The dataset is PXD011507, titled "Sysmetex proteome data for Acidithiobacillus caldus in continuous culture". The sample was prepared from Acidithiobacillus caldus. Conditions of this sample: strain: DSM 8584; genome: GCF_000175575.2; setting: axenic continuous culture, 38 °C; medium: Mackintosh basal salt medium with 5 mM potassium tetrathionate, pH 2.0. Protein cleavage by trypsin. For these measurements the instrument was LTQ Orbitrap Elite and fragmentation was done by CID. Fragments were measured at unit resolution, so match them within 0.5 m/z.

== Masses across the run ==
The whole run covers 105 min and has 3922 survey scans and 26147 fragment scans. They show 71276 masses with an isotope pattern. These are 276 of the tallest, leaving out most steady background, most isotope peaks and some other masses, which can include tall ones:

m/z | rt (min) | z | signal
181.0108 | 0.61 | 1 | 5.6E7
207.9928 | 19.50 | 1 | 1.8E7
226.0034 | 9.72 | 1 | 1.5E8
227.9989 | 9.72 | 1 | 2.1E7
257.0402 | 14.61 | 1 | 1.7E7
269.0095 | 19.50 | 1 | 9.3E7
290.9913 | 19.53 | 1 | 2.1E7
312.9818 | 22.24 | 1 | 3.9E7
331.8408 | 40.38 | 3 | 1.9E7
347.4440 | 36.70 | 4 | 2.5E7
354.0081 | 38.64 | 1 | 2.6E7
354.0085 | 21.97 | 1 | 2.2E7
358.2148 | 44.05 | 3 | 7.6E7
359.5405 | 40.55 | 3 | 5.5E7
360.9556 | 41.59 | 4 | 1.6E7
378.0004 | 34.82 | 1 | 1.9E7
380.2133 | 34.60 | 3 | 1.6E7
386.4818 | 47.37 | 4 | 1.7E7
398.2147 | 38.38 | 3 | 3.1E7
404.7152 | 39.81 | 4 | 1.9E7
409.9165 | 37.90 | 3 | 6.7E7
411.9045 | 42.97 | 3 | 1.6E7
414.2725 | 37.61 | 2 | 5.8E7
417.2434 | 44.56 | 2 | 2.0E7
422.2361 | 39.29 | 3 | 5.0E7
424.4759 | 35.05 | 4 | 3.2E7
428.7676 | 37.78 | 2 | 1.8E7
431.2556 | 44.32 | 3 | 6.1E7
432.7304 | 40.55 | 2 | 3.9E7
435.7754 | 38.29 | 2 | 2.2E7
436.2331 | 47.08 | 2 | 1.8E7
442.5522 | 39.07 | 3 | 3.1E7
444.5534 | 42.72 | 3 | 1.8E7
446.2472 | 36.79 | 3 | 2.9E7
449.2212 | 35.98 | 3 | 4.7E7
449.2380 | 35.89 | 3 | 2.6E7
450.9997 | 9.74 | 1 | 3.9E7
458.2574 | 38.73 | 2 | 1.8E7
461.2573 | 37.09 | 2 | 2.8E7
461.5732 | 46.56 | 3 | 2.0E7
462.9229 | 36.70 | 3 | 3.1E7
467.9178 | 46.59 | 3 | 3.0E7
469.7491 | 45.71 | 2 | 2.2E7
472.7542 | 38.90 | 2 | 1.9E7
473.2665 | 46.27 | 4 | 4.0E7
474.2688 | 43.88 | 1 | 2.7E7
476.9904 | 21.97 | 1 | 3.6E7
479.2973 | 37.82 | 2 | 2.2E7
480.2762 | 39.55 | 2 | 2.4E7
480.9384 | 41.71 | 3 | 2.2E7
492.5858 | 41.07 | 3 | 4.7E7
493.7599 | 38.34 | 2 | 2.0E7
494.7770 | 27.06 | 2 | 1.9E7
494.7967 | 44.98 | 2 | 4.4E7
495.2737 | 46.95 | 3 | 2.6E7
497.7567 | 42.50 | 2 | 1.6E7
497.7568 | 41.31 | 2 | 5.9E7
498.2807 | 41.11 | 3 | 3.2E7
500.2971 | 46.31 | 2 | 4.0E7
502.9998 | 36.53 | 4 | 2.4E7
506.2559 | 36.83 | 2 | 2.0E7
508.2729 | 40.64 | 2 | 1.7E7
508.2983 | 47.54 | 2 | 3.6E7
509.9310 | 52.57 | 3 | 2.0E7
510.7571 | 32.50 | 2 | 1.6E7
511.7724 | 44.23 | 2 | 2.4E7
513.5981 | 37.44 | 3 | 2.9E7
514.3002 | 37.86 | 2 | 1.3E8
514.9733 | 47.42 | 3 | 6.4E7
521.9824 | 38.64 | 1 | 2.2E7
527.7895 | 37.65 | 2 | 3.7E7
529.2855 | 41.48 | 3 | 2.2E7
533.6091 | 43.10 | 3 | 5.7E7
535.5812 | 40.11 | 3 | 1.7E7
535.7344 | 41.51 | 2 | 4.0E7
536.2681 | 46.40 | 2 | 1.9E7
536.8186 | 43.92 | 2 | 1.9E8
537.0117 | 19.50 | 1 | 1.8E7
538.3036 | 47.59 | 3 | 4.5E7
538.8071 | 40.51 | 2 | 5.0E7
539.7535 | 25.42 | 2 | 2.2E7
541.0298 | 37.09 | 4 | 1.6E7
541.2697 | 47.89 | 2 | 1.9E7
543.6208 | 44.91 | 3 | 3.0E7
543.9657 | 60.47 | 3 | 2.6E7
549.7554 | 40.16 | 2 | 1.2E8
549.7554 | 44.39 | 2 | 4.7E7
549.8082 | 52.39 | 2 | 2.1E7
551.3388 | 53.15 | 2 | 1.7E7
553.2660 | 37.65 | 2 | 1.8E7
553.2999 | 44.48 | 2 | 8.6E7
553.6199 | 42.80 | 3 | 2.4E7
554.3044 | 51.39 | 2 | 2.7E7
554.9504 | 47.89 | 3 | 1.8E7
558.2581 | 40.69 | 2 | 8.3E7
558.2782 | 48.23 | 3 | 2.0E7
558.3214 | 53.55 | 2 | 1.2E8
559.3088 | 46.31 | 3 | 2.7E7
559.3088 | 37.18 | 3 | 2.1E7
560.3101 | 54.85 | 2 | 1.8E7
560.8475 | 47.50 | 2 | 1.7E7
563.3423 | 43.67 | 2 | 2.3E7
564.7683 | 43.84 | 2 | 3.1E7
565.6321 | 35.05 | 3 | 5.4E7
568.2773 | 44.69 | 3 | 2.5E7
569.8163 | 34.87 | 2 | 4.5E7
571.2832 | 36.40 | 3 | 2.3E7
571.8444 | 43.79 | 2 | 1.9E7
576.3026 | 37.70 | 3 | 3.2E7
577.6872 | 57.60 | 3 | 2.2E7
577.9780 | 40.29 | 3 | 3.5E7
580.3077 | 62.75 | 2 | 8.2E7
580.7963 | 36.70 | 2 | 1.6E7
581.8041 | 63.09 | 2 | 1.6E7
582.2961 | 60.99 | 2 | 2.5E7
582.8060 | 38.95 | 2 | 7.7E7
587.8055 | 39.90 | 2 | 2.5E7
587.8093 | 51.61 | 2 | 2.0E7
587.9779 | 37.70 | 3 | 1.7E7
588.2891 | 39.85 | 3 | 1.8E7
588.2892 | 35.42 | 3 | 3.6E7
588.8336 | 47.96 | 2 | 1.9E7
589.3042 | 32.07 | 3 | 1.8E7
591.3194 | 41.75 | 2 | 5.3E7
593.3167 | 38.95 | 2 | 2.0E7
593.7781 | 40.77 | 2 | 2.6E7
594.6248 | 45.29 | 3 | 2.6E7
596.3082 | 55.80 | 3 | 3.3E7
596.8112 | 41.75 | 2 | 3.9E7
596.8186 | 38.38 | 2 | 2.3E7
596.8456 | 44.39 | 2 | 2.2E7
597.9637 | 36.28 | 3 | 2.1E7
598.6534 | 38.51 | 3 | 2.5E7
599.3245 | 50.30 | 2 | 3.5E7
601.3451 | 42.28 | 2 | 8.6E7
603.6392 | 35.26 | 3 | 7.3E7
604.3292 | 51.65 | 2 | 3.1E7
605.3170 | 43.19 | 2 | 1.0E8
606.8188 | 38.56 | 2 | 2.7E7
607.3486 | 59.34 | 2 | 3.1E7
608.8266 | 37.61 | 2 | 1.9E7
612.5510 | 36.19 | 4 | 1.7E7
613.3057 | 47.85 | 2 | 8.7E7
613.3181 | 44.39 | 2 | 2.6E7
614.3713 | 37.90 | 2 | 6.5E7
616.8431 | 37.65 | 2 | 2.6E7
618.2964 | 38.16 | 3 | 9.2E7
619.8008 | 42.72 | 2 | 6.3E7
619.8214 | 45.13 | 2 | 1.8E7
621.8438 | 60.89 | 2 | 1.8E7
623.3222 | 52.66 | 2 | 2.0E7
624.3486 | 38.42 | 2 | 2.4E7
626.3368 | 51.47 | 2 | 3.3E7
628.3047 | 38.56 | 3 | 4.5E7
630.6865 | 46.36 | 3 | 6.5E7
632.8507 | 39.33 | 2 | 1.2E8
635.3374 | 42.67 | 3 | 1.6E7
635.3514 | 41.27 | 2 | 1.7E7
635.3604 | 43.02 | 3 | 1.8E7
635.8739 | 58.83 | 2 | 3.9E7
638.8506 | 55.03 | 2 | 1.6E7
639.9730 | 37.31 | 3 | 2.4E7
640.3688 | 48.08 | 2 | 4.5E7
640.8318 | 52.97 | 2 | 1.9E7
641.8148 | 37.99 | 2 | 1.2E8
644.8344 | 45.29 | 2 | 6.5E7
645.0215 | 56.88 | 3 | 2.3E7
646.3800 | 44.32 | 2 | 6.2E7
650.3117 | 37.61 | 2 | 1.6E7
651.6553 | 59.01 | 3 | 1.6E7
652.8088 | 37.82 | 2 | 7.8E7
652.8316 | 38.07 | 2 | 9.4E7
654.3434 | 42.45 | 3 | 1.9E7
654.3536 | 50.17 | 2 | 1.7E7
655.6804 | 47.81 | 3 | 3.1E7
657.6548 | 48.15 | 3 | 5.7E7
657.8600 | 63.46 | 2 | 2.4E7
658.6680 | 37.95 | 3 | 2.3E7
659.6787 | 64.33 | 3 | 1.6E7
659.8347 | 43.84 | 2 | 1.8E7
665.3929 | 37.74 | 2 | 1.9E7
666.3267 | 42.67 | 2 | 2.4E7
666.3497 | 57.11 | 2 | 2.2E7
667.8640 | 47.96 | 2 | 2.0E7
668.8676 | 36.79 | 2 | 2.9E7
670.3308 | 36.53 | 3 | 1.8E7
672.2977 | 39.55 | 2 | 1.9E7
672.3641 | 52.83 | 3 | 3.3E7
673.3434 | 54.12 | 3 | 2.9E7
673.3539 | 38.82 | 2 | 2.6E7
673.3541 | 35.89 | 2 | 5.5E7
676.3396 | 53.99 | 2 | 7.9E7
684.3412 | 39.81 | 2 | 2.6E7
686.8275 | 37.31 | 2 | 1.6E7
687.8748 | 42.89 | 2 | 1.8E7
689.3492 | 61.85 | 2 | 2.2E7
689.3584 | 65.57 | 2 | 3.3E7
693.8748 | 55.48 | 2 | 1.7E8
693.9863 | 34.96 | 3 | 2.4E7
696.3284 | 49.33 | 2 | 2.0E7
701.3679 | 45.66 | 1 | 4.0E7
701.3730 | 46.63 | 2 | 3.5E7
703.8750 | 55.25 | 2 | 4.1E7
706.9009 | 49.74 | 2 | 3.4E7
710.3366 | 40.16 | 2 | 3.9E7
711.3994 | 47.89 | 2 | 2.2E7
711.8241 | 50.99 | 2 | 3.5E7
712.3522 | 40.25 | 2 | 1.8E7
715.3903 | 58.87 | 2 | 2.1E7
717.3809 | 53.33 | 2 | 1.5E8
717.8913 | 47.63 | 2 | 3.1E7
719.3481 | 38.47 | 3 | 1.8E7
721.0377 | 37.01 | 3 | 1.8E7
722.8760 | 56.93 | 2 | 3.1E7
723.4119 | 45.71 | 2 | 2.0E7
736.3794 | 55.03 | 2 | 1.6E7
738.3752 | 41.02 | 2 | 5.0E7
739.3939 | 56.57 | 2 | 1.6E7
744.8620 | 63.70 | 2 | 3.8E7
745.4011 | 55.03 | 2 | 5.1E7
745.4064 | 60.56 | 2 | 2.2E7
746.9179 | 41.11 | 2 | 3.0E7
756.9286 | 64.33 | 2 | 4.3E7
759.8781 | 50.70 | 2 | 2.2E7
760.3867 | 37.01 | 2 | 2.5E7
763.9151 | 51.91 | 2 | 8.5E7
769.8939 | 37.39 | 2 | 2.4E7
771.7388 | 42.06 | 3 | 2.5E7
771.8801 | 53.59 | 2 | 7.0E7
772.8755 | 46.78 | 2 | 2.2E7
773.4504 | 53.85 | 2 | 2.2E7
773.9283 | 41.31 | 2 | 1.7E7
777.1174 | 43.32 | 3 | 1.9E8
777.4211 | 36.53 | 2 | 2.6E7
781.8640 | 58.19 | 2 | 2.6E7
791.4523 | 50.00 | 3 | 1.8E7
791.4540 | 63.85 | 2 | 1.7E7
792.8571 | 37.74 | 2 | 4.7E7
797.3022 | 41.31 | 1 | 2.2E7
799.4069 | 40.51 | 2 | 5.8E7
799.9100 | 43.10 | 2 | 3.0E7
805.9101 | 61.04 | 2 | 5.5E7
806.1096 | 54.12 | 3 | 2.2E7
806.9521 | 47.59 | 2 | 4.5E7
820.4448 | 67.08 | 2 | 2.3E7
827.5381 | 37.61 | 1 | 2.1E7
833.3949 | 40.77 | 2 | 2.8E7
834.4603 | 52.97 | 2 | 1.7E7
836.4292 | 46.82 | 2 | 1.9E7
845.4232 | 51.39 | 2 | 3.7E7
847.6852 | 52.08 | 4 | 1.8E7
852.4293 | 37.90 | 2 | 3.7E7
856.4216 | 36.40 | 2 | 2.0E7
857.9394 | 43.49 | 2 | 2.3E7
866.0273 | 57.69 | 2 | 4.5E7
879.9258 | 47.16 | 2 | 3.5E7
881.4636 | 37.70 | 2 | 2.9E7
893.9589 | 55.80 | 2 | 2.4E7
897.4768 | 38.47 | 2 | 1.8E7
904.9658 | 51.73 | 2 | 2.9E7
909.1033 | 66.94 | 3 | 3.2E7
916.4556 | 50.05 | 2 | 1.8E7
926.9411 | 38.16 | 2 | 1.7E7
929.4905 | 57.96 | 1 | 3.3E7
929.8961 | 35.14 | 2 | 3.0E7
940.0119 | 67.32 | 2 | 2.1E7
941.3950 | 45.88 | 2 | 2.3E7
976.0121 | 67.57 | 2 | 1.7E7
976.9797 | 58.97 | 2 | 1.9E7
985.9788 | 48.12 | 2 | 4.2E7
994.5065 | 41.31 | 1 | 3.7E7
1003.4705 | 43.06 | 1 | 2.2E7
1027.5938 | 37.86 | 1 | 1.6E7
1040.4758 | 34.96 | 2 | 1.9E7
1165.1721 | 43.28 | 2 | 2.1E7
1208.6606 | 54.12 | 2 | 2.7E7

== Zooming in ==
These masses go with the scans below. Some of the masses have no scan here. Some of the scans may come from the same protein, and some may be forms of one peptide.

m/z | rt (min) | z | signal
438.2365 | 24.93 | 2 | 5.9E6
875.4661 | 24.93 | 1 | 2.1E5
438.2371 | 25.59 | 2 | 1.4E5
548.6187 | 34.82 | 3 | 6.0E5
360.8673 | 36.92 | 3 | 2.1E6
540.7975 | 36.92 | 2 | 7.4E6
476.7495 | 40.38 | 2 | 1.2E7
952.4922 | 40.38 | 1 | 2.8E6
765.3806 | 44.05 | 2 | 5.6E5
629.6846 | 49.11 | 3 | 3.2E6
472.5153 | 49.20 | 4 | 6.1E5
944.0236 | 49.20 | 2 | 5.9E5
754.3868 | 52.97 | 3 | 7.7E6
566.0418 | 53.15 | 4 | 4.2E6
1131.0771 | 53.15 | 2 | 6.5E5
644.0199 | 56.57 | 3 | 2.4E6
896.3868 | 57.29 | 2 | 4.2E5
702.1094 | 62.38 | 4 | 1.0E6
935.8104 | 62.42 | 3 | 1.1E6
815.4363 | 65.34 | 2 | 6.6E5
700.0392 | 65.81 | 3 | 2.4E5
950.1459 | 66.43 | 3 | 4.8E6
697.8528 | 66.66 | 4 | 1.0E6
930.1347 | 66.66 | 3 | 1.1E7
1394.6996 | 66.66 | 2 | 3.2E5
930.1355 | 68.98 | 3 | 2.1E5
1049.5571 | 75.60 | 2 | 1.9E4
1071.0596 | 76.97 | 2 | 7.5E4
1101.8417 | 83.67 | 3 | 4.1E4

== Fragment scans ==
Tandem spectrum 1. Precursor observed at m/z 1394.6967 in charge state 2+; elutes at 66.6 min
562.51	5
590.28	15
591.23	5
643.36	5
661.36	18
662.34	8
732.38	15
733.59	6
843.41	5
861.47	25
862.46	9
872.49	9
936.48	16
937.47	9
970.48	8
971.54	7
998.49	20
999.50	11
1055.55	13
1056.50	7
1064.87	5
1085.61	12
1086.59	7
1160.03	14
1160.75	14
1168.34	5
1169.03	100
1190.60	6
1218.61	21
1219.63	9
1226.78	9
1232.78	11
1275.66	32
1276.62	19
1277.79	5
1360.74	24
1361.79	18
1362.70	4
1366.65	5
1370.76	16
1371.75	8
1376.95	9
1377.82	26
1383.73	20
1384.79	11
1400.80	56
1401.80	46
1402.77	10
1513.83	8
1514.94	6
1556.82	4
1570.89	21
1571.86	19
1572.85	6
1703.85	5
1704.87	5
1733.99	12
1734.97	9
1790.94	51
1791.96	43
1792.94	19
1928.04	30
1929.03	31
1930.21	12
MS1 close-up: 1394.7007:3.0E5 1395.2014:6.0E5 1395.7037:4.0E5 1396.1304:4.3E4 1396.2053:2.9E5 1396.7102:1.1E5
What each peak is:
ion	m/z
y7	872.49
y8 +V	971.54
y9 +N	1085.61
y10 +F	1232.78
y12 +PA	1400.80
y13 +I	1513.83
y14 +G	1570.89
y15 +Y	1733.99
y16 +G	1790.94
y17 +H	1928.04
y19^2+ +AE	1064.87
y21^2+ +HA	1169.03
b5	590.28
b6 +A	661.36
b7 +A	732.38
b8 +E	861.47
b9 +H	998.49
b10 +G	1055.55
b11 +Y	1218.61
b12 +G	1275.66
b15 +IPA	1556.82
b16 +F	1703.85
y12-NH3	1383.73
b6-H2O	643.36
b8-H2O	843.41
b13-H2O	1370.76
a9	970.48
a11	1190.60
a13	1360.74
b5 13C	591.23
b6 13C	662.34
b8 13C	862.46
b9 13C	999.50
b10 13C	1056.50
y9 13C	1086.59
b11 13C	1219.63
b12 13C	1276.62
y12-NH3 13C	1384.79
y12 13C	1401.80
y13 13C	1514.94
y14 13C	1571.86
b16 13C	1704.87
y15 13C	1734.97
y16 13C	1791.96
y17 13C	1929.03
Candidate peptides:
* [Gln->pyro-Glu]-QLLDHAAEHGYGIPAFNVNNLEQVR | firm

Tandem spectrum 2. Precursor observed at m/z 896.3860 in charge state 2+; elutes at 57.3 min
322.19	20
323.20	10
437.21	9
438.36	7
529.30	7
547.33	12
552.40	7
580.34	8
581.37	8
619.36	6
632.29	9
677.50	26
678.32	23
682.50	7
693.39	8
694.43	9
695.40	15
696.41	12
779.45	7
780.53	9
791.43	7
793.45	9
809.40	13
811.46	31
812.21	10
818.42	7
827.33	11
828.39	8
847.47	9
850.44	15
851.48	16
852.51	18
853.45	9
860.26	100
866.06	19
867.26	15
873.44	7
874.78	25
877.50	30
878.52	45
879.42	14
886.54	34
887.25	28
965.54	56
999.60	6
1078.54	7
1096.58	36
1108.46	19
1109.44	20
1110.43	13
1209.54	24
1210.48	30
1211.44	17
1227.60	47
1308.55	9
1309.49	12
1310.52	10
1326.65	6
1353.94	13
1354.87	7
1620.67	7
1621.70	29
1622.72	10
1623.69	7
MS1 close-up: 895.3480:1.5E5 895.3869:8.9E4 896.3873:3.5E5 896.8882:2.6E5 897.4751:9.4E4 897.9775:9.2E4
What each peak is:
ion	m/z
y7	793.45
y8 +G	850.44
y9 +D	965.54
y10 +M	1096.58
y11 +M	1227.60
y12 +V	1326.65
b8	827.33
b10 +DG	999.60
y10-H2O	1078.54
y11-H2O	1209.54
y11-NH3	1210.48
y12-H2O	1308.55
b6-H2O	547.33
b8-H2O	809.40
y11-NH3 13C	1211.44
Candidate peptides:
* SGFSSVMMDGSLMEDAK | good

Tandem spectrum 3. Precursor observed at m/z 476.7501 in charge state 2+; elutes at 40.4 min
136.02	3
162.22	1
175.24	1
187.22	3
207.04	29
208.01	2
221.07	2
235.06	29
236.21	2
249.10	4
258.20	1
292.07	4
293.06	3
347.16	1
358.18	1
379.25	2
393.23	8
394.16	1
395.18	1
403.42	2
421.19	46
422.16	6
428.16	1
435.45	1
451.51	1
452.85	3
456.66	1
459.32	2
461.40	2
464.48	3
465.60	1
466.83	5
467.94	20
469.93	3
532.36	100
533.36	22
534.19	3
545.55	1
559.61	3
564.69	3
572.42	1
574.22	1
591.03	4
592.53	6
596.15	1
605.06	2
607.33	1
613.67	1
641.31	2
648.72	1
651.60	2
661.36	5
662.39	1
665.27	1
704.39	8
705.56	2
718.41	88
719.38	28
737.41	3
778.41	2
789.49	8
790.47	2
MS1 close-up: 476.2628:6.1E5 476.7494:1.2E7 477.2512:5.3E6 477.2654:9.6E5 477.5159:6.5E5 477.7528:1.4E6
What each peak is:
ion	m/z
y4	532.36
y5 +E	661.36
y6 +G	718.41
y7 +A	789.49
b2 +YA	235.06
b3 +G	292.07
b4 +E	421.19
a2	207.04
a4	393.23
precursor-H2O^2+	467.94
b4 13C	422.16
y4 13C	533.36
y5 13C	662.39
y6 13C	719.38
y7 13C	790.47
Candidate peptides:
* YAGEPFLR | firm

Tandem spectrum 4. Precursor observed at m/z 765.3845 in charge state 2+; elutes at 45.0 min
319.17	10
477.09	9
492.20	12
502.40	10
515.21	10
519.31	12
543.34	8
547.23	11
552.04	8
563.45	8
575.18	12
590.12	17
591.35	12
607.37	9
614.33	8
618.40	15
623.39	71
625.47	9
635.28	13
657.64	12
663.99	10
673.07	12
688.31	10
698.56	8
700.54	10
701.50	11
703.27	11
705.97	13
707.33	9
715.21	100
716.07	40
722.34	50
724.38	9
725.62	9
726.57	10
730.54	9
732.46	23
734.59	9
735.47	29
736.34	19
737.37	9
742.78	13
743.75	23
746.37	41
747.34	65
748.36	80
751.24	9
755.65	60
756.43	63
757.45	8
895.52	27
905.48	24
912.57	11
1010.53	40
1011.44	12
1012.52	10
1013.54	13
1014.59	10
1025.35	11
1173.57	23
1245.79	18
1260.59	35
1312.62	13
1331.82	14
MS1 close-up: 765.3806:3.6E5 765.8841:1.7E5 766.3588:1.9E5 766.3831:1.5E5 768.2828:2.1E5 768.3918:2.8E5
What each peak is:
ion	m/z
y3 +TAK	319.17
y5 +TV	519.31
y6 +V	618.40
y7 +N	732.46
y8 +Y	895.52
y9 +D	1010.53
y10 +Y	1173.57
y11 +S	1260.59
y13^2+ +PA	715.21
b6	635.28
b12	1312.62
a5	492.20
a6	607.37
precursor-H2O^2+	756.43
Candidate peptides:
* TPASYDYNVTVTAK | firm

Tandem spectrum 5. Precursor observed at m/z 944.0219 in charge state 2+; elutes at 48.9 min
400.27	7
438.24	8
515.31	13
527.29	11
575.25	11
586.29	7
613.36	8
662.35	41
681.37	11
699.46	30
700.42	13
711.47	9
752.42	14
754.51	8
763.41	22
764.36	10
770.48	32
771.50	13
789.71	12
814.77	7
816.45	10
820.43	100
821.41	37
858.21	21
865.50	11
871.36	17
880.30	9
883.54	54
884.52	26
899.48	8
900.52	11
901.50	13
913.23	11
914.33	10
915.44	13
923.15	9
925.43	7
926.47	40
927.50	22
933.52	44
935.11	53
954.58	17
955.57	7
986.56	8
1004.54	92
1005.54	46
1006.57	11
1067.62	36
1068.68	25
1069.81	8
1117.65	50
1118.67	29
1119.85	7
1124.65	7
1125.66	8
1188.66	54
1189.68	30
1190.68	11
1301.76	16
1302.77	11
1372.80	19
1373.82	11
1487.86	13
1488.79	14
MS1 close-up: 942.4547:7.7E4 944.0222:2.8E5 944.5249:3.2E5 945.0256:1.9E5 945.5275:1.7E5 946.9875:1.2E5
What each peak is:
ion	m/z
y4	438.24
y5 +H	575.25
y6 +S	662.35
y7 +T	763.41
y8 +G	820.43
y9 +I	933.52
y10 +A	1004.54
y11 +I	1117.65
y12 +A	1188.66
y13 +L	1301.76
y14 +A	1372.80
y15 +D	1487.86
y17^2+ +KV	858.21
b4	400.27
b5 +D	515.31
b6 +A	586.29
b7 +L	699.46
b8 +A	770.48
b9 +I	883.54
b10 +A	954.58
b11 +I	1067.62
b12 +G	1124.65
b13^2+ +T	613.36
b17^2+	789.71
y10-H2O	986.56
y18-H2O^2+	899.48
b7-H2O	681.37
b8-H2O	752.42
b9-H2O	865.50
b16-H2O	1488.79
precursor-H2O^2+	935.11
b7 13C	700.42
y7 13C	764.36
b8 13C	771.50
y8 13C	821.41
b9 13C	884.52
b10 13C	955.57
y10 13C	1005.54
b11 13C	1068.68
y11 13C	1118.67
y12 13C	1189.68
y13 13C	1302.77
y14 13C	1373.82
Candidate peptides:
* ATKVDALAIAIGTSHGAYK | firm

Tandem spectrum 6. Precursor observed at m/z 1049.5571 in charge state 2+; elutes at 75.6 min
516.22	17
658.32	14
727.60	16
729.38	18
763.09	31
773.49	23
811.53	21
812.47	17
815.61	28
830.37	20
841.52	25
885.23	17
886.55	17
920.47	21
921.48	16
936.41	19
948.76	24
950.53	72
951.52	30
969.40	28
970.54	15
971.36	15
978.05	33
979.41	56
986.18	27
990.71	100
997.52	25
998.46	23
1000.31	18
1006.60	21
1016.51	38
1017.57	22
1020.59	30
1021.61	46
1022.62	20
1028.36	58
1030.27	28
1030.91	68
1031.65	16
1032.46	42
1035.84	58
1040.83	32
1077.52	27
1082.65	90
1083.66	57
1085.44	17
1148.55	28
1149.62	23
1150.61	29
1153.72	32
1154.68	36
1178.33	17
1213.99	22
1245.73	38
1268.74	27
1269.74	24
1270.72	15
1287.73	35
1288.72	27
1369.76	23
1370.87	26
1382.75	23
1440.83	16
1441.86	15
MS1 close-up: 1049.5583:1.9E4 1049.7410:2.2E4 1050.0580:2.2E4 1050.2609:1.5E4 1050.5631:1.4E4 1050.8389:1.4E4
What each peak is:
ion	m/z
y8	773.49
y9 +I	886.55
y11 +PV	1082.65
y12 +A	1153.72
y13 +D	1268.74
y14 +T	1369.76
y15 +A	1440.83
b5	516.22
b7 +AA	658.32
b8 +A	729.38
b9 +T	830.37
b11 +DA	1016.51
precursor-H2O^2+	1040.83
b11 13C	1017.57
y11 13C	1083.66
y13 13C	1269.74
y15 13C	1441.86
Candidate peptides:
* AIMEAAAATDAPVILQASAGAR | good

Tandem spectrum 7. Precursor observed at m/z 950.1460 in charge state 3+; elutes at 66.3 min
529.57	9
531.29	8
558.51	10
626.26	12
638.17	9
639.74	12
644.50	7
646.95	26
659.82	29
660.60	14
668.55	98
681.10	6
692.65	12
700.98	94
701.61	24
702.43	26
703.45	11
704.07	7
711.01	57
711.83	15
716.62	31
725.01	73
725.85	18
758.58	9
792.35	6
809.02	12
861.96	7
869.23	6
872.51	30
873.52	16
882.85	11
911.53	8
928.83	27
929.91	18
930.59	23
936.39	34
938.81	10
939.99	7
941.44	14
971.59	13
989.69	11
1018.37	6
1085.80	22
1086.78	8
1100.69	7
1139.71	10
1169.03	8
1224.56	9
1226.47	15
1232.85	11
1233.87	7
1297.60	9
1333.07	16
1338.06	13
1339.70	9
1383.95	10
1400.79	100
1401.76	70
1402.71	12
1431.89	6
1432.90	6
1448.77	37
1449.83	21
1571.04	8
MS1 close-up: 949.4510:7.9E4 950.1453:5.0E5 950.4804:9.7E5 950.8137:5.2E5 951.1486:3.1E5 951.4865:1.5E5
Against scan 1, this peptide measures about 60.04 Da heavier. The peaks in common include scan 1's y7, y8, y9, y10, y12, y14 and y21^2+. Moved by the same mass: scan 1's b7 to 792.35.
What each peak is:
ion	m/z
y4	531.29
y5 +L	644.50
y6 +N	758.58
y7 +N	872.51
y8 +V	971.59
y9 +N	1085.80
y10 +F	1232.85
y12 +PA	1400.79
y12^2+	700.98
y14 +GI	1571.04
y21^2+	1169.03
y22^2+ +D	1226.47
b7	792.35
b10^2+ +EHG	558.51
b12^2+ +YG	668.55
b13 +I	1448.77
b13^2+	725.01
b15^2+ +PA	809.02
b16^2+ +F	882.85
b22^2+	1224.56
b24^2+ +QV	1338.06
b17-H2O^2+	930.59
y7 13C	873.52
y9 13C	1086.78
y10 13C	1233.87
y12 13C	1401.76
b13 13C	1449.83
Candidate peptides:
* [Carbamyl]-QLLDHAAEHGYGIPAFNVNNLEQVR | fair

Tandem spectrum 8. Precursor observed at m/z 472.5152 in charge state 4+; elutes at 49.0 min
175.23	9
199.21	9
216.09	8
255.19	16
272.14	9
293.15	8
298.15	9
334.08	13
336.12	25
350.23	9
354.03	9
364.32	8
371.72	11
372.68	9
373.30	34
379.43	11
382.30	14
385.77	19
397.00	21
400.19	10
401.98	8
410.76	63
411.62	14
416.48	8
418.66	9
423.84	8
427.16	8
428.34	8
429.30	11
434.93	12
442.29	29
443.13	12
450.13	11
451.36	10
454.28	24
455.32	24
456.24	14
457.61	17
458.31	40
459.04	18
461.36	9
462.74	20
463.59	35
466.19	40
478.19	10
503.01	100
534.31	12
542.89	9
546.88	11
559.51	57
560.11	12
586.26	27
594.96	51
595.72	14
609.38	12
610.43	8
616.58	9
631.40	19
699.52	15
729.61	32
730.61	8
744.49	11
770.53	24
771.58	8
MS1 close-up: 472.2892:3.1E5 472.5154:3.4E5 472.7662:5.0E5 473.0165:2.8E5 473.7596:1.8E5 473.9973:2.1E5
Same neutral mass as scan 5, at another charge and at about the same time. Shared peaks include that scan's b4, b7 and b8.
What each peak is:
ion	m/z
y8^2+	410.76
y10^2+ +AI	503.01
y11^2+ +I	559.51
y11^3+	373.30
y12^2+ +A	594.96
y15^2+ +DAL	744.49
b4	400.19
b7 +DAL	699.52
b8 +A	770.53
b9^2+ +I	442.29
b11^2+ +AI	534.31
y3-NH3	364.32
b4-H2O or y7^2+	382.30
y14^3+ or y9-H2O^2+	458.31
b8 13C	771.58
Candidate peptides:
* ATKVDALAIAIGTSHGAYK | firm

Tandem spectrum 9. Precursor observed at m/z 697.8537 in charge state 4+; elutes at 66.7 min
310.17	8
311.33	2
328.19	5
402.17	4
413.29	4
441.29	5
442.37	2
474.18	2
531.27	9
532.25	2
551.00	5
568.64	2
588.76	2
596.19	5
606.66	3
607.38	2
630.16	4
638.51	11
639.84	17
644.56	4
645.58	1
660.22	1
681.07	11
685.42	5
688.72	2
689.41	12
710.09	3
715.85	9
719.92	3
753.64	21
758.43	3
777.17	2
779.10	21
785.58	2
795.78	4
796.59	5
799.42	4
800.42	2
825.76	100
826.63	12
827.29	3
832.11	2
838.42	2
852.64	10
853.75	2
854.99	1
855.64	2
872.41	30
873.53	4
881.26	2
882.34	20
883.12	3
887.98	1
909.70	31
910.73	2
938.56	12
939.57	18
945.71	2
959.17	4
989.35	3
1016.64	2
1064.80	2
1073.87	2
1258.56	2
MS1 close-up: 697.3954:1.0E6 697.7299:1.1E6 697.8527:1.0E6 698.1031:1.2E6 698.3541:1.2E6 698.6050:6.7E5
What each peak is:
ion	m/z
y3 +QVR	402.17
y4 +E	531.27
y5 +L	644.56
y6 +N	758.43
y7 +N	872.41
b12^2+	638.51
b15^2+ +IPA	779.10
b16^2+ +F	852.64
b17^2+ +N	909.70
b18^2+ +V	959.17
b18^3+	639.84
b20^3+ +NN	715.85
b21^3+ +L	753.64
a3	310.17
y4 13C	532.25
y5 13C	645.58
y7 13C	873.53
Candidate peptides:
* [Gln->pyro-Glu]-QLLDHAAEHGYGIPAFNVNNLEQVR | firm

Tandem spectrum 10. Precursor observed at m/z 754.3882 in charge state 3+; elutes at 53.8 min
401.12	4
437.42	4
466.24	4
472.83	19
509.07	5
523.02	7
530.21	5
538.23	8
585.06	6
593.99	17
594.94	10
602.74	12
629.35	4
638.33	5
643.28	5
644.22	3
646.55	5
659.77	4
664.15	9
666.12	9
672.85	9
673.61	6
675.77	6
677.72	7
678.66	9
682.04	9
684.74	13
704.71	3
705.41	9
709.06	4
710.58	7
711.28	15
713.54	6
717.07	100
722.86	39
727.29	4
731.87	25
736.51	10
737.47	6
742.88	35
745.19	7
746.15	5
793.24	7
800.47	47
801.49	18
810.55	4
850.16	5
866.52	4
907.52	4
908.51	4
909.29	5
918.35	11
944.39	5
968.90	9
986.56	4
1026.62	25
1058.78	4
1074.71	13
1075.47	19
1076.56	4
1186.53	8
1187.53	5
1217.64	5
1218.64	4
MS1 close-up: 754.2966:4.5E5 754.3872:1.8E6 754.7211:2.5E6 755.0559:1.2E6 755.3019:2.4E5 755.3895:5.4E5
What each peak is:
ion	m/z
y6	800.47
y8 +SV	986.56
y11 +GSS	1217.64
y13^2+ +MH	742.88
y16^2+ +HLV	918.35
y17^2+ +T	968.90
y18^3+ +D	684.74
y19^2+ +P	1074.71
y19^3+	717.07
b8	907.52
b12^2+	638.33
b13^2+ +S	682.04
b13-H2O^2+	672.85
y6 13C	801.49
y11 13C	1218.64
Candidate peptides:
* IPDTHLVMHGSSSVPQEWLK | firm

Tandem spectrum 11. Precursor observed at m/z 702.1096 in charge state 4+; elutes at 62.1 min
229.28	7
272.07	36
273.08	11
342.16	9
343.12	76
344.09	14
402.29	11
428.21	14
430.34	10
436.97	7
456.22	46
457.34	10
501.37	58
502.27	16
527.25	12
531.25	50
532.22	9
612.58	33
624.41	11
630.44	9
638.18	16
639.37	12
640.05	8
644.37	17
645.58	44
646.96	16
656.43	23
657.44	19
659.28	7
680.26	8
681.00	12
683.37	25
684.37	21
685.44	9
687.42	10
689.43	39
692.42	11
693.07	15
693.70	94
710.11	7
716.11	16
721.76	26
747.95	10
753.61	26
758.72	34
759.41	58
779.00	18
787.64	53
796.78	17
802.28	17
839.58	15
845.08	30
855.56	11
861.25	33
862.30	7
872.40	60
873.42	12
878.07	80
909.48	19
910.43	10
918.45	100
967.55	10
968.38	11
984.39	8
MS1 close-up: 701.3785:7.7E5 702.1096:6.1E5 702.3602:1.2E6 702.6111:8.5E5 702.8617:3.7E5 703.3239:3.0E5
Relative to scan 9, this peptide measures about 17.02 Da heavier. Shared peaks include that scan's y3, y4, y5 and y7. Shifted by that mass, divided by the ion's charge: that scan's b12^2+ to 646.96, b15^2+ to 787.64, b16^2+ to 861.25, b18^2+ to 967.55, b18^3+ to 645.58.
What each peak is:
ion	m/z
y3 +QVR	402.29
y4 +E	531.25
y5 +L	644.37
y7 +NN	872.40
y7^2+	436.97
y19^3+	710.11
b12^2+	646.96
b15^2+ +IPA	787.64
b16^2+ +F	861.25
b17^3+ +N	612.58
b18^2+ +V	967.55
b18^3+	645.58
b21^3+ +NNL	759.41
b22^3+ +E	802.28
b24^3+ +QV	878.07
y4 13C	532.22
y7 13C	873.42
Candidate peptides:
* QLLDHAAEHGYGIPAFNVNNLEQVR | firm

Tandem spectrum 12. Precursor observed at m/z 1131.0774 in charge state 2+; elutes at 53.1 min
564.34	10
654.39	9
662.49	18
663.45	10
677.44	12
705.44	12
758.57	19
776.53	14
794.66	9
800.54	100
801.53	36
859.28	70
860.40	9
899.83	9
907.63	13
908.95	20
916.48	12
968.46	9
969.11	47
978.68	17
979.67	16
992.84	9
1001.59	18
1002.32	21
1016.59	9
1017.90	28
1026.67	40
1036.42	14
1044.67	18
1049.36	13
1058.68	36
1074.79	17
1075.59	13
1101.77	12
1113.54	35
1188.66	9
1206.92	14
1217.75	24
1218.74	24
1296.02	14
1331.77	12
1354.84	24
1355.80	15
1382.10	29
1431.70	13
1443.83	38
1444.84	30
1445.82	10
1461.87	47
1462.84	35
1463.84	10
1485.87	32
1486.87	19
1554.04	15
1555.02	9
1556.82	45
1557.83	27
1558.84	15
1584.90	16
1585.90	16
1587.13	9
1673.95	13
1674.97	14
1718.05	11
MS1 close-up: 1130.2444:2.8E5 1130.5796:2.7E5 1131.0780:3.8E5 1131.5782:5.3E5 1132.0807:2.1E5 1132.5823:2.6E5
Same neutral mass as scan 10, in a different charge state. Shared peaks include that scan's b8, y6, y11 and y19^2+.
What each peak is:
ion	m/z
y6	800.54
y11	1217.75
y12 +H	1354.84
y13 +M	1485.87
y14 +V	1584.90
y19^2+	1074.79
b5	564.34
b6 +L	677.44
b7 +V	776.53
b8 +M	907.63
b9 +H	1044.67
b10 +G	1101.77
b11 +S	1188.66
b14 +SSV	1461.87
b7-H2O	758.57
b14-H2O	1443.83
a9	1016.59
y6 13C	801.53
y12 13C	1355.80
b14-H2O 13C	1444.84
b14 13C	1462.84
y13 13C	1486.87
y14 13C	1585.90
Candidate peptides:
* IPDTHLVMHGSSSVPQEWLK | firm

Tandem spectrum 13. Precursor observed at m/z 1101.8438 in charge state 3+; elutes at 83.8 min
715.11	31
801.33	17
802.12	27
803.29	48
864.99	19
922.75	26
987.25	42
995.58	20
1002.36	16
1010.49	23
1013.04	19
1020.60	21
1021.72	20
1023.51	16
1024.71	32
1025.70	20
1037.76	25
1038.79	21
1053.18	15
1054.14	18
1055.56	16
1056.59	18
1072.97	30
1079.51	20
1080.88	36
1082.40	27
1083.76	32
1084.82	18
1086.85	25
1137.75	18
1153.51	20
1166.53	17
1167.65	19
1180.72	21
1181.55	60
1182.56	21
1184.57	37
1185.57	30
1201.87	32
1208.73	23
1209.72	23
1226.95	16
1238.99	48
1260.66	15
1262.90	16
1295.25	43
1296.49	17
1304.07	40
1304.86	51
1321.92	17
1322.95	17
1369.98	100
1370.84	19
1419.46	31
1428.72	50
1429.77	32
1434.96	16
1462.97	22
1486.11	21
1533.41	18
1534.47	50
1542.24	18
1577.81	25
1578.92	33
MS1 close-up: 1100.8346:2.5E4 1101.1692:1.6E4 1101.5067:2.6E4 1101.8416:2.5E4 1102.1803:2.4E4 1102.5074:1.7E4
What each peak is:
ion	m/z
y9	1010.49
y11 +SY	1260.66
y13 +PA	1428.72
y13^2+	715.11
y16^2+ +AKT	864.99
y17^2+ +D	922.75
y18^2+ +E	987.25
y23^2+	1238.99
y24^2+ +M	1304.07
y25^2+ +M	1369.98
y26^2+ +V	1419.46
y27^2+ +S	1462.97
b30^2+	1578.92
b20-H2O^2+	1013.04
b21-H2O^2+	1056.59
y22^2+ or b12-H2O	1181.55
y13 13C	1429.77
Candidate peptides:
* SGFSSVMMDGSLMEDAKTPASYDYNVTVTAK picked at isotope +1 | good

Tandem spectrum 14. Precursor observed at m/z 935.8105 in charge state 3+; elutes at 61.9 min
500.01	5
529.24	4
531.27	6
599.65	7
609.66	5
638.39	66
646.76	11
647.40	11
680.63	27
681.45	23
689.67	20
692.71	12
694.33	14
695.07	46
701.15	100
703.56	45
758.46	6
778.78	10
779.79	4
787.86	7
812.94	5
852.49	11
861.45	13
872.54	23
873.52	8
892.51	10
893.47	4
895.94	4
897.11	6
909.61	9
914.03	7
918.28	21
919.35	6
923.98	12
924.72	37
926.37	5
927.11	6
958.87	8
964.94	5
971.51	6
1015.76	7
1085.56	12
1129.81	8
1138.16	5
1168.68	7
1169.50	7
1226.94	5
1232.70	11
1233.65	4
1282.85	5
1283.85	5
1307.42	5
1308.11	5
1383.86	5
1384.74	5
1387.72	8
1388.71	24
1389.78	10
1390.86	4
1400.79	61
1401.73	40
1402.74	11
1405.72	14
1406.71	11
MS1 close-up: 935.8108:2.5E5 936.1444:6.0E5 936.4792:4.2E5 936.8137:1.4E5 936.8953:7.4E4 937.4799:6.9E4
The same neutral mass as scan 11, in a different charge state and at about the same time. The peaks in common include that scan's b12^2+, y4 and y7.
What each peak is:
ion	m/z
y4	531.27
y6 +NL	758.46
y7 +N	872.54
y8 +V	971.51
y9 +N	1085.56
y10 +F	1232.70
y12 +PA	1400.79
y12^2+	701.15
y16^2+	895.94
y21^2+	1168.68
y23^2+ +LD	1282.85
b12^2+	646.76
b13 +I	1405.72
b13^2+	703.56
b17^2+	918.28
b21^2+	1138.16
b13-H2O	1387.72
b13-NH3	1388.71
b13-H2O^2+	694.33
y7 13C	873.52
y10 13C	1233.65
b13-NH3 13C	1389.78
y12 13C	1401.73
b13 13C	1406.71
Candidate peptides:
* QLLDHAAEHGYGIPAFNVNNLEQVR | firm

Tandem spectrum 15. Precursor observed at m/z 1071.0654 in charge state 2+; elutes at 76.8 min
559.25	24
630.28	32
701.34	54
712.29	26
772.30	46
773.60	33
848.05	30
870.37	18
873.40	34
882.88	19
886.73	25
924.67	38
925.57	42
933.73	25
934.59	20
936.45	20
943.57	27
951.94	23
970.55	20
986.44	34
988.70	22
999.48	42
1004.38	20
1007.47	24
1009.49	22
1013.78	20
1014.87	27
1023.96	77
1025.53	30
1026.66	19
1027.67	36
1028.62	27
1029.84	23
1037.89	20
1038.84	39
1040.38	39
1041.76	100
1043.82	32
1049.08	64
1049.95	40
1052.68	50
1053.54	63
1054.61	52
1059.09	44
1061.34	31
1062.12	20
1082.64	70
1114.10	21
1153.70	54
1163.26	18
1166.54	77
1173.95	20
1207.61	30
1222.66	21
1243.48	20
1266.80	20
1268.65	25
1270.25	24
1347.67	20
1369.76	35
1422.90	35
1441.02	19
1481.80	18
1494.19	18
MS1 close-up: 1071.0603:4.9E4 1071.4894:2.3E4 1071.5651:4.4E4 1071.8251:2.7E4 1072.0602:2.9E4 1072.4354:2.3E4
Compared with scan 6, the neutral mass is about 43.02 Da heavier. Recurring here: that scan's y8, y11, y12, y13 and y14. Moved by the same mass: that scan's b5 to 559.25, b7 to 701.34, b8 to 772.30, b9 to 873.40.
What each peak is:
ion	m/z
y8	773.60
y11 +PVI	1082.64
y12 +A	1153.70
y13 +D	1268.65
y14 +T	1369.76
b5	559.25
b6 +A	630.28
b7 +A	701.34
b8 +A	772.30
b9 +T	873.40
b15	1481.80
Candidate peptides:
* [Carbamyl]-AIMEAAAATDAPVILQASAGAR | good

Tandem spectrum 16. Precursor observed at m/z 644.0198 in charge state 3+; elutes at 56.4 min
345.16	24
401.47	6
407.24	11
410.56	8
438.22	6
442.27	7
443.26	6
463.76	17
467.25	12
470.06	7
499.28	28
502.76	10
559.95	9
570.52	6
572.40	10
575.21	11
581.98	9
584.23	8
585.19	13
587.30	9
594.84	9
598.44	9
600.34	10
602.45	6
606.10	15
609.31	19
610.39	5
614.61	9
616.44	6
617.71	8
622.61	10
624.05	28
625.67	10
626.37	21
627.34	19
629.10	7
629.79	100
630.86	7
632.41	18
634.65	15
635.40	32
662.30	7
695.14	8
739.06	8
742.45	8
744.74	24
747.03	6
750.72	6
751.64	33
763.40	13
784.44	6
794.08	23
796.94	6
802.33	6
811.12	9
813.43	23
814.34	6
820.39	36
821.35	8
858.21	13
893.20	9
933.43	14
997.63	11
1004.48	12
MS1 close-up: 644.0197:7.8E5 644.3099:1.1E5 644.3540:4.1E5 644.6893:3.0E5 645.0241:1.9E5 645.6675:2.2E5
Relative to scan 8, the neutral mass is about 43.01 Da heavier. The peaks in common include that scan's y10^2+, y12^2+ and y15^2+. Shifted by that mass, divided by the ion's charge: scan 8's b7 to 742.45, b8 to 813.43, b9^2+ to 463.76.
What each peak is:
ion	m/z
y4	438.22
y5 +H	575.21
y6 +S	662.30
y7 +T	763.40
y8 +G	820.39
y9 +I	933.43
y9^2+	467.25
y10 +A	1004.48
y10^2+	502.76
y12^2+ +AI	594.84
y15^2+ +DAL	744.74
y16^2+ +V	794.08
y17^2+ +K	858.21
b7	742.45
b8 +A	813.43
b8^2+	407.24
b9^2+ +I	463.76
b10 +A	997.63
b10^2+	499.28
b15^2+	747.03
b17^2+ +GA	811.12
b8 13C	814.34
y8 13C	821.35
Candidate peptides:
* [Carbamyl]-ATKVDALAIAIGTSHGAYK | fair

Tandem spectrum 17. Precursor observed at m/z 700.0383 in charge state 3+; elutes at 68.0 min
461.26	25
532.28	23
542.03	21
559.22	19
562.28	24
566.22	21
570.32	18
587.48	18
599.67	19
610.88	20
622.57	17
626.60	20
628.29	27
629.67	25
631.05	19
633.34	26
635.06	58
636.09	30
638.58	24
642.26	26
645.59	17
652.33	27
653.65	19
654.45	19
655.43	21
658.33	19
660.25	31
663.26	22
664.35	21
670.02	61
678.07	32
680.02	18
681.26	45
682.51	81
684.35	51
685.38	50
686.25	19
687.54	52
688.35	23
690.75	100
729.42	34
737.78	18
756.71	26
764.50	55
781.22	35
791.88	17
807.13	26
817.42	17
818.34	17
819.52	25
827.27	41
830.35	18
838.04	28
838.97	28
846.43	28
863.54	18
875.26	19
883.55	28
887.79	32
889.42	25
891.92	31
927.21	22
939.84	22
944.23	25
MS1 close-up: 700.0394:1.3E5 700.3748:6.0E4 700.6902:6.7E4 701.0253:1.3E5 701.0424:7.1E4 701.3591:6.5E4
The same neutral mass as scan 6, at another charge, but 8 min earlier. Shared peaks include scan 6's b7, b8 and b9.
What each peak is:
ion	m/z
y5	461.26
y6 +A	532.28
y7 +Q	660.25
y11^2+	542.03
y13^2+ +DA	635.06
y16^2+ +AAT	756.71
y17^2+ +A	791.88
y18^2+ +A	827.27
y19^2+ +E	891.92
b7	658.33
b8 +A	729.42
b9 +T	830.35
b17^2+	819.52
b20^2+ +SAG	927.21
Candidate peptides:
* AIMEAAAATDAPVILQASAGAR | firm

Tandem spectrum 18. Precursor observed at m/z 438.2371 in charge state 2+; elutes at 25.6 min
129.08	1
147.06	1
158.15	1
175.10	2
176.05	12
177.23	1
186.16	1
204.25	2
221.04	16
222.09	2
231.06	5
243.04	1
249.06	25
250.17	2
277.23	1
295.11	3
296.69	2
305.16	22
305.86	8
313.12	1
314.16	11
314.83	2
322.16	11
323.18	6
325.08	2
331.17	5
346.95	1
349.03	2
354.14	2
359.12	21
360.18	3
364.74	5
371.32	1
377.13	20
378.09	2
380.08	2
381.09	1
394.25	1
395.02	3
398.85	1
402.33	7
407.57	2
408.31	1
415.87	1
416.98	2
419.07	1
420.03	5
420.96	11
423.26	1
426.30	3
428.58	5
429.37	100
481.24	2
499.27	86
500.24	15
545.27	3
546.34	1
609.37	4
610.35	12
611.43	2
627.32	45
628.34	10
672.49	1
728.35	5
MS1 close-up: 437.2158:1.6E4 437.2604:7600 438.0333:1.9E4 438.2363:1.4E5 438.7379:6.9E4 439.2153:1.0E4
What each peak is:
ion	m/z
y3 +TGK	305.16
y4 +P	402.33
y5 +P	499.27
y6 +Q	627.32
y6^2+	314.16
y7 +T	728.35
y7^2+	364.74
b2 +FT	249.06
b3 +Q	377.13
y6-H2O	609.37
y6-NH3	610.35
b2-H2O	231.06
b3-H2O	359.12
a2	221.04
precursor-H2O^2+	429.37
b3 13C	378.09
y5 13C	500.24
y6-NH3 13C	611.43
y6 13C	628.34
Candidate peptides:
* FTQPPTGK | firm

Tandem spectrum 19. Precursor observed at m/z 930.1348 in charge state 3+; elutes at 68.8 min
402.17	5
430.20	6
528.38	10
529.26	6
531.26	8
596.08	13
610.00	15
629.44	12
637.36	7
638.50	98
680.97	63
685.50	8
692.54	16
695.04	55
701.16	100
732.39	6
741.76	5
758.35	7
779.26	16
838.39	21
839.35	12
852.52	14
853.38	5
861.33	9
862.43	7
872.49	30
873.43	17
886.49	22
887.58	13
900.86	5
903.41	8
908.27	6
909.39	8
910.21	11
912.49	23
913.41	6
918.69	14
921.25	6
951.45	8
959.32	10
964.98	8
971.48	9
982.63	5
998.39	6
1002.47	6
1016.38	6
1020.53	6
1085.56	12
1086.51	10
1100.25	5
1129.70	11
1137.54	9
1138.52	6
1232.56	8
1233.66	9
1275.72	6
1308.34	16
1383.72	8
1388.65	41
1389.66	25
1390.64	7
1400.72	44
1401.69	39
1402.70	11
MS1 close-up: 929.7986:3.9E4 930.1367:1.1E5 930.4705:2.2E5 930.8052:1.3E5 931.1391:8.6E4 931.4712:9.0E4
The same neutral mass as scan 9, at another charge, but 2 min later. Shared peaks include scan 9's b15^2+, b16^2+, b17^2+, b18^2+, y3, y4, y6 and y7.
What each peak is:
ion	m/z
y3 +QVR	402.17
y4 +E	531.26
y6 +NL	758.35
y7 +N	872.49
y8 +V	971.48
y9 +N	1085.56
y10 +F	1232.56
y12 +PA	1400.72
y12^2+	701.16
y20^2+	1100.25
b7	732.39
b8 +E	861.33
b9 +H	998.39
b10^2+ +G	528.38
b11^2+ +Y	610.00
b12 +G	1275.72
b12^2+	638.50
b13 +I	1388.65
b13^2+	695.04
b15^2+ +PA	779.26
b16^2+ +F	852.52
b17^2+ +N	909.39
b18^2+ +V	959.32
b21^2+ +NNL	1129.70
y12-NH3	1383.72
b12-H2O^2+	629.44
y7 13C	873.43
y9 13C	1086.51
b13 13C	1389.66
y12 13C	1401.69
Candidate peptides:
* [Gln->pyro-Glu]-QLLDHAAEHGYGIPAFNVNNLEQVR | firm

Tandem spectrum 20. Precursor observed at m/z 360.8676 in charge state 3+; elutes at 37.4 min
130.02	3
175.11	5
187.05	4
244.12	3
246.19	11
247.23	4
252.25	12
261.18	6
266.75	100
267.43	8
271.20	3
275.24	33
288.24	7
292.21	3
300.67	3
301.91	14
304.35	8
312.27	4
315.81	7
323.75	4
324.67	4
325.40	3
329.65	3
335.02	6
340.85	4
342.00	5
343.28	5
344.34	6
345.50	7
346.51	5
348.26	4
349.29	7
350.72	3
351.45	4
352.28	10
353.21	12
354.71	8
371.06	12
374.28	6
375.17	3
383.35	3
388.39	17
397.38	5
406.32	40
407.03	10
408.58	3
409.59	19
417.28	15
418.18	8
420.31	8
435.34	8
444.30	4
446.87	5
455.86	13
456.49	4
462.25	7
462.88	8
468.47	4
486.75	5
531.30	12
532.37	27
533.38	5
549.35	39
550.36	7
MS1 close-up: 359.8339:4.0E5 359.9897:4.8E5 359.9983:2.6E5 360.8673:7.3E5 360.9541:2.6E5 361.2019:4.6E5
Relative to scan 3, this peptide measures about 128.10 Da heavier. The peaks in common include scan 3's y4. Shifted by that mass: that scan's b3 to 420.31 (b4 here), b4 to 549.35 (b5 here).
What each peak is:
ion	m/z
y1 +R	175.11
y2 +L	288.24
y3 +F	435.34
y4 +P	532.37
y4^2+	266.75
b2 +KY	292.21
b4 +AG	420.31
b5 +E	549.35
b5^2+	275.24
y3-H2O	417.28
b5-H2O	531.30
b7-H2O^2+	388.39
y4 13C	533.38
b5 13C	550.36
Candidate peptides:
* KYAGEPFLR | firm

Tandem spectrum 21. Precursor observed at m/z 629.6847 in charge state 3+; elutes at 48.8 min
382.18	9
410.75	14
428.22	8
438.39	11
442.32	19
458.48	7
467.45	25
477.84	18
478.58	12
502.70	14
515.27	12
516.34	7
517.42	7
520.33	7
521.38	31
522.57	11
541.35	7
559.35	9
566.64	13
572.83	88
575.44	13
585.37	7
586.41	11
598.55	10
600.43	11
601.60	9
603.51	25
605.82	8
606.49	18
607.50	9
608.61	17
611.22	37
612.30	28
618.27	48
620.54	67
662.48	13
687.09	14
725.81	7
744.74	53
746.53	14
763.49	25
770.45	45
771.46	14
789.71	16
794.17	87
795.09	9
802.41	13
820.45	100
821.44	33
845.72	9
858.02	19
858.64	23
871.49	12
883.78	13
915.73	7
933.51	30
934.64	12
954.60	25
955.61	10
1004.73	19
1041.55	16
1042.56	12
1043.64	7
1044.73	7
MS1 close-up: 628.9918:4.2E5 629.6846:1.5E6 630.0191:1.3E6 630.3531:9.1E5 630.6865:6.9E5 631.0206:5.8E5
The same neutral mass as scan 8, at another charge and at about the same time. The peaks in common include that scan's b8, b9^2+, y8^2+, y11^2+ and y15^2+.
What each peak is:
ion	m/z
y4	438.39
y6 +SH	662.48
y7 +T	763.49
y8 +G	820.45
y8^2+	410.75
y9 +I	933.51
y9^2+	467.45
y11^2+ +IA	559.35
y14^2+ +ALA	687.09
y15^2+ +D	744.74
y16^2+ +V	794.17
y17^2+ +K	858.02
b5	515.27
b6 +A	586.41
b8 +LA	770.45
b9^2+ +I	442.32
b10 +A	954.60
b10^2+	477.84
b17^2+	789.71
y8-H2O	802.41
b8 13C	771.46
y8 13C	821.44
y9 13C	934.64
b10 13C	955.61
Candidate peptides:
* ATKVDALAIAIGTSHGAYK | firm

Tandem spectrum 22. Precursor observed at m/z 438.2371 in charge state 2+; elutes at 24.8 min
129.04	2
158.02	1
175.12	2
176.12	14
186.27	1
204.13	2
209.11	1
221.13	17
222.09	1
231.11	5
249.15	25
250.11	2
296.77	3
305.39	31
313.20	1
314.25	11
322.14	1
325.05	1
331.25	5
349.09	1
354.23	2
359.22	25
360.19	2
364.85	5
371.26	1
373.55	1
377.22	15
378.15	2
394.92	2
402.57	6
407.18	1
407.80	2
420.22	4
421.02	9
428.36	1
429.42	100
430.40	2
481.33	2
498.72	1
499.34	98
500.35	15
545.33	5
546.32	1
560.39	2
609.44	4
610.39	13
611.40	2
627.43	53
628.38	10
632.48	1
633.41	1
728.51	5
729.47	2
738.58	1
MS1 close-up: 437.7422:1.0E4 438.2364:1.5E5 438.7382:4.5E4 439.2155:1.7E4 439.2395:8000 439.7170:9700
The same precursor as scan 18. Recurring here: scan 18's b2, b3, y3, y5, y6, y6^2+, y7 and y7^2+.
What each peak is:
ion	m/z
y3 +TGK	305.39
y5 +PP	499.34
y6 +Q	627.43
y6^2+	314.25
y7 +T	728.51
y7^2+	364.85
b2 +FT	249.15
b3 +Q	377.22
y5-H2O	481.33
y6-H2O	609.44
y6-NH3	610.39
b2-H2O	231.11
b3-H2O	359.22
a2	221.13
precursor-H2O^2+	429.42
b3 13C	378.15
y5 13C	500.35
y6-NH3 13C	611.40
y6 13C	628.38
Candidate peptides:
* FTQPPTGK | firm

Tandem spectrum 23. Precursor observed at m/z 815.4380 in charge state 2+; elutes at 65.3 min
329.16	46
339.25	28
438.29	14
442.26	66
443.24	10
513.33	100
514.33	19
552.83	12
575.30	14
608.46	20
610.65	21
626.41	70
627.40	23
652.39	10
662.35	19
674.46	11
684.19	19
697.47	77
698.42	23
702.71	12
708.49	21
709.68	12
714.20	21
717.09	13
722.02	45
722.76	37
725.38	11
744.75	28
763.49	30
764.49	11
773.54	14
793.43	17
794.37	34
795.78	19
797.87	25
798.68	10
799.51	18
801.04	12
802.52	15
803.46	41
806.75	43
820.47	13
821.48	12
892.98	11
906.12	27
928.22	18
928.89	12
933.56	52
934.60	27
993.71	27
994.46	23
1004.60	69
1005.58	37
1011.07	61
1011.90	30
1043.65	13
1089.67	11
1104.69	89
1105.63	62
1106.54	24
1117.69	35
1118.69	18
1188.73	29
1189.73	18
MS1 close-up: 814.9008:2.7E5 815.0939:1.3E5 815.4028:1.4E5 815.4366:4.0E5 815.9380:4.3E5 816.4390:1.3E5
Relative to scan 5, the neutral mass is about 257.17 Da lighter. Shared peaks include that scan's y5, y6, y7, y8, y9, y10, y11 and y12. Shifted by that mass: that scan's b6 to 329.16 (b3 here), b7 to 442.26 (b4 here), b8 to 513.33 (b5 here), b9 to 626.41 (b6 here), b10 to 697.47 (b7 here).
What each peak is:
ion	m/z
y4	438.29
y5 +H	575.30
y6 +S	662.35
y7 +T	763.49
y8 +G	820.47
y9 +I	933.56
y10 +A	1004.60
y11 +I	1117.69
y12 +A	1188.73
b3 +[Carbamyl]-VDA	329.16
b4 +L	442.26
b5 +A	513.33
b6 +I	626.41
b7 +A	697.47
b6-H2O	608.46
precursor-H2O^2+	806.75
b4 13C	443.24
b5 13C	514.33
b6 13C	627.40
b7 13C	698.42
y7 13C	764.49
y9 13C	934.60
y10 13C	1005.58
y11 13C	1118.69
y12 13C	1189.73
Candidate peptides:
* [Carbamyl]-VDALAIAIGTSHGAYK | fair

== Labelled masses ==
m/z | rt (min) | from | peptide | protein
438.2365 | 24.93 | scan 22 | FTQPPTGK | Fructose-1,6-bisphosphate aldolase (A0A1E7YIX5)
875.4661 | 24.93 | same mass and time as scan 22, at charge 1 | FTQPPTGK | Fructose-1,6-bisphosphate aldolase (A0A1E7YIX5)
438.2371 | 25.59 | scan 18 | FTQPPTGK | Fructose-1,6-bisphosphate aldolase (A0A1E7YIX5)
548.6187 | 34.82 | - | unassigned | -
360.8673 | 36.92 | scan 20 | KYAGEPFLR | Fructose-1,6-bisphosphate aldolase (A0A1E7YIX5)
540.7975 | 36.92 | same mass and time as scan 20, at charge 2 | KYAGEPFLR | Fructose-1,6-bisphosphate aldolase (A0A1E7YIX5)
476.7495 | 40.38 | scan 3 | YAGEPFLR | Fructose-1,6-bisphosphate aldolase (A0A1E7YIX5)
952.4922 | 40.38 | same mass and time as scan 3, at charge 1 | YAGEPFLR | Fructose-1,6-bisphosphate aldolase (A0A1E7YIX5)
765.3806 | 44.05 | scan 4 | TPASYDYNVTVTAK | Fructose-1,6-bisphosphate aldolase (A0A1E7YIX5)
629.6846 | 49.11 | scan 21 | ATKVDALAIAIGTSHGAYK | Fructose-1,6-bisphosphate aldolase (A0A1E7YIX5)
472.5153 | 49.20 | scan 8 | ATKVDALAIAIGTSHGAYK | Fructose-1,6-bisphosphate aldolase (A0A1E7YIX5)
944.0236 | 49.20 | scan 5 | ATKVDALAIAIGTSHGAYK | Fructose-1,6-bisphosphate aldolase (A0A1E7YIX5)
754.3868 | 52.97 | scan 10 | IPDTHLVMHGSSSVPQEWLK | Fructose-1,6-bisphosphate aldolase (A0A1E7YIX5)
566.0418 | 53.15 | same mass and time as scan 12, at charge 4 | IPDTHLVMHGSSSVPQEWLK | Fructose-1,6-bisphosphate aldolase (A0A1E7YIX5)
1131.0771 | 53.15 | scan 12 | IPDTHLVMHGSSSVPQEWLK | Fructose-1,6-bisphosphate aldolase (A0A1E7YIX5)
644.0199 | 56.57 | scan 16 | [Carbamyl]-ATKVDALAIAIGTSHGAYK (uncertain) | Fructose-1,6-bisphosphate aldolase (A0A1E7YIX5), if the peptide is right
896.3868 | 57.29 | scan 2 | SGFSSVMMDGSLMEDAK | Fructose-1,6-bisphosphate aldolase (A0A1E7YIX5)
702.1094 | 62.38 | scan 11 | QLLDHAAEHGYGIPAFNVNNLEQVR | Fructose-1,6-bisphosphate aldolase (A0A1E7YIX5)
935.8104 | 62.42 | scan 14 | QLLDHAAEHGYGIPAFNVNNLEQVR | Fructose-1,6-bisphosphate aldolase (A0A1E7YIX5)
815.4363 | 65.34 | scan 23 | [Carbamyl]-VDALAIAIGTSHGAYK (uncertain) | Fructose-1,6-bisphosphate aldolase (A0A1E7YIX5), if the peptide is right
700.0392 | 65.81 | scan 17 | AIMEAAAATDAPVILQASAGAR | Fructose-1,6-bisphosphate aldolase (A0A1E7YIX5)
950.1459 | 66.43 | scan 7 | [Carbamyl]-QLLDHAAEHGYGIPAFNVNNLEQVR (uncertain) | Fructose-1,6-bisphosphate aldolase (A0A1E7YIX5), if the peptide is right
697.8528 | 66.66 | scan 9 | [Gln->pyro-Glu]-QLLDHAAEHGYGIPAFNVNNLEQVR | Fructose-1,6-bisphosphate aldolase (A0A1E7YIX5)
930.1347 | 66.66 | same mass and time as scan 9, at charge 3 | [Gln->pyro-Glu]-QLLDHAAEHGYGIPAFNVNNLEQVR | Fructose-1,6-bisphosphate aldolase (A0A1E7YIX5)
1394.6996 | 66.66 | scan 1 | [Gln->pyro-Glu]-QLLDHAAEHGYGIPAFNVNNLEQVR | Fructose-1,6-bisphosphate aldolase (A0A1E7YIX5)
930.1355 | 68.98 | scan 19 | [Gln->pyro-Glu]-QLLDHAAEHGYGIPAFNVNNLEQVR | Fructose-1,6-bisphosphate aldolase (A0A1E7YIX5)
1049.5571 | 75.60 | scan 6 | AIMEAAAATDAPVILQASAGAR | Fructose-1,6-bisphosphate aldolase (A0A1E7YIX5)
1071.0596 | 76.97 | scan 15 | [Carbamyl]-AIMEAAAATDAPVILQASAGAR | Fructose-1,6-bisphosphate aldolase (A0A1E7YIX5)
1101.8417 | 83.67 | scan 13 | SGFSSVMMDGSLMEDAKTPASYDYNVTVTAK picked at isotope +1 | Fructose-1,6-bisphosphate aldolase (A0A1E7YIX5)

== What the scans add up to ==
- Scans 1, 2, 3, 4, 5, 6, 8, 9, 10, 11, 12, 13, 14, 15, 17, 18, 19, 20, 21 and 22: 10 peptides of Fructose-1,6-bisphosphate aldolase (BAE27_14750, A0A1E7YIX5). These scans cover residues 8-63, 97-127, 184-210 and 224-243 of its 356 residues. Scans 7, 16 and 23 may belong here too.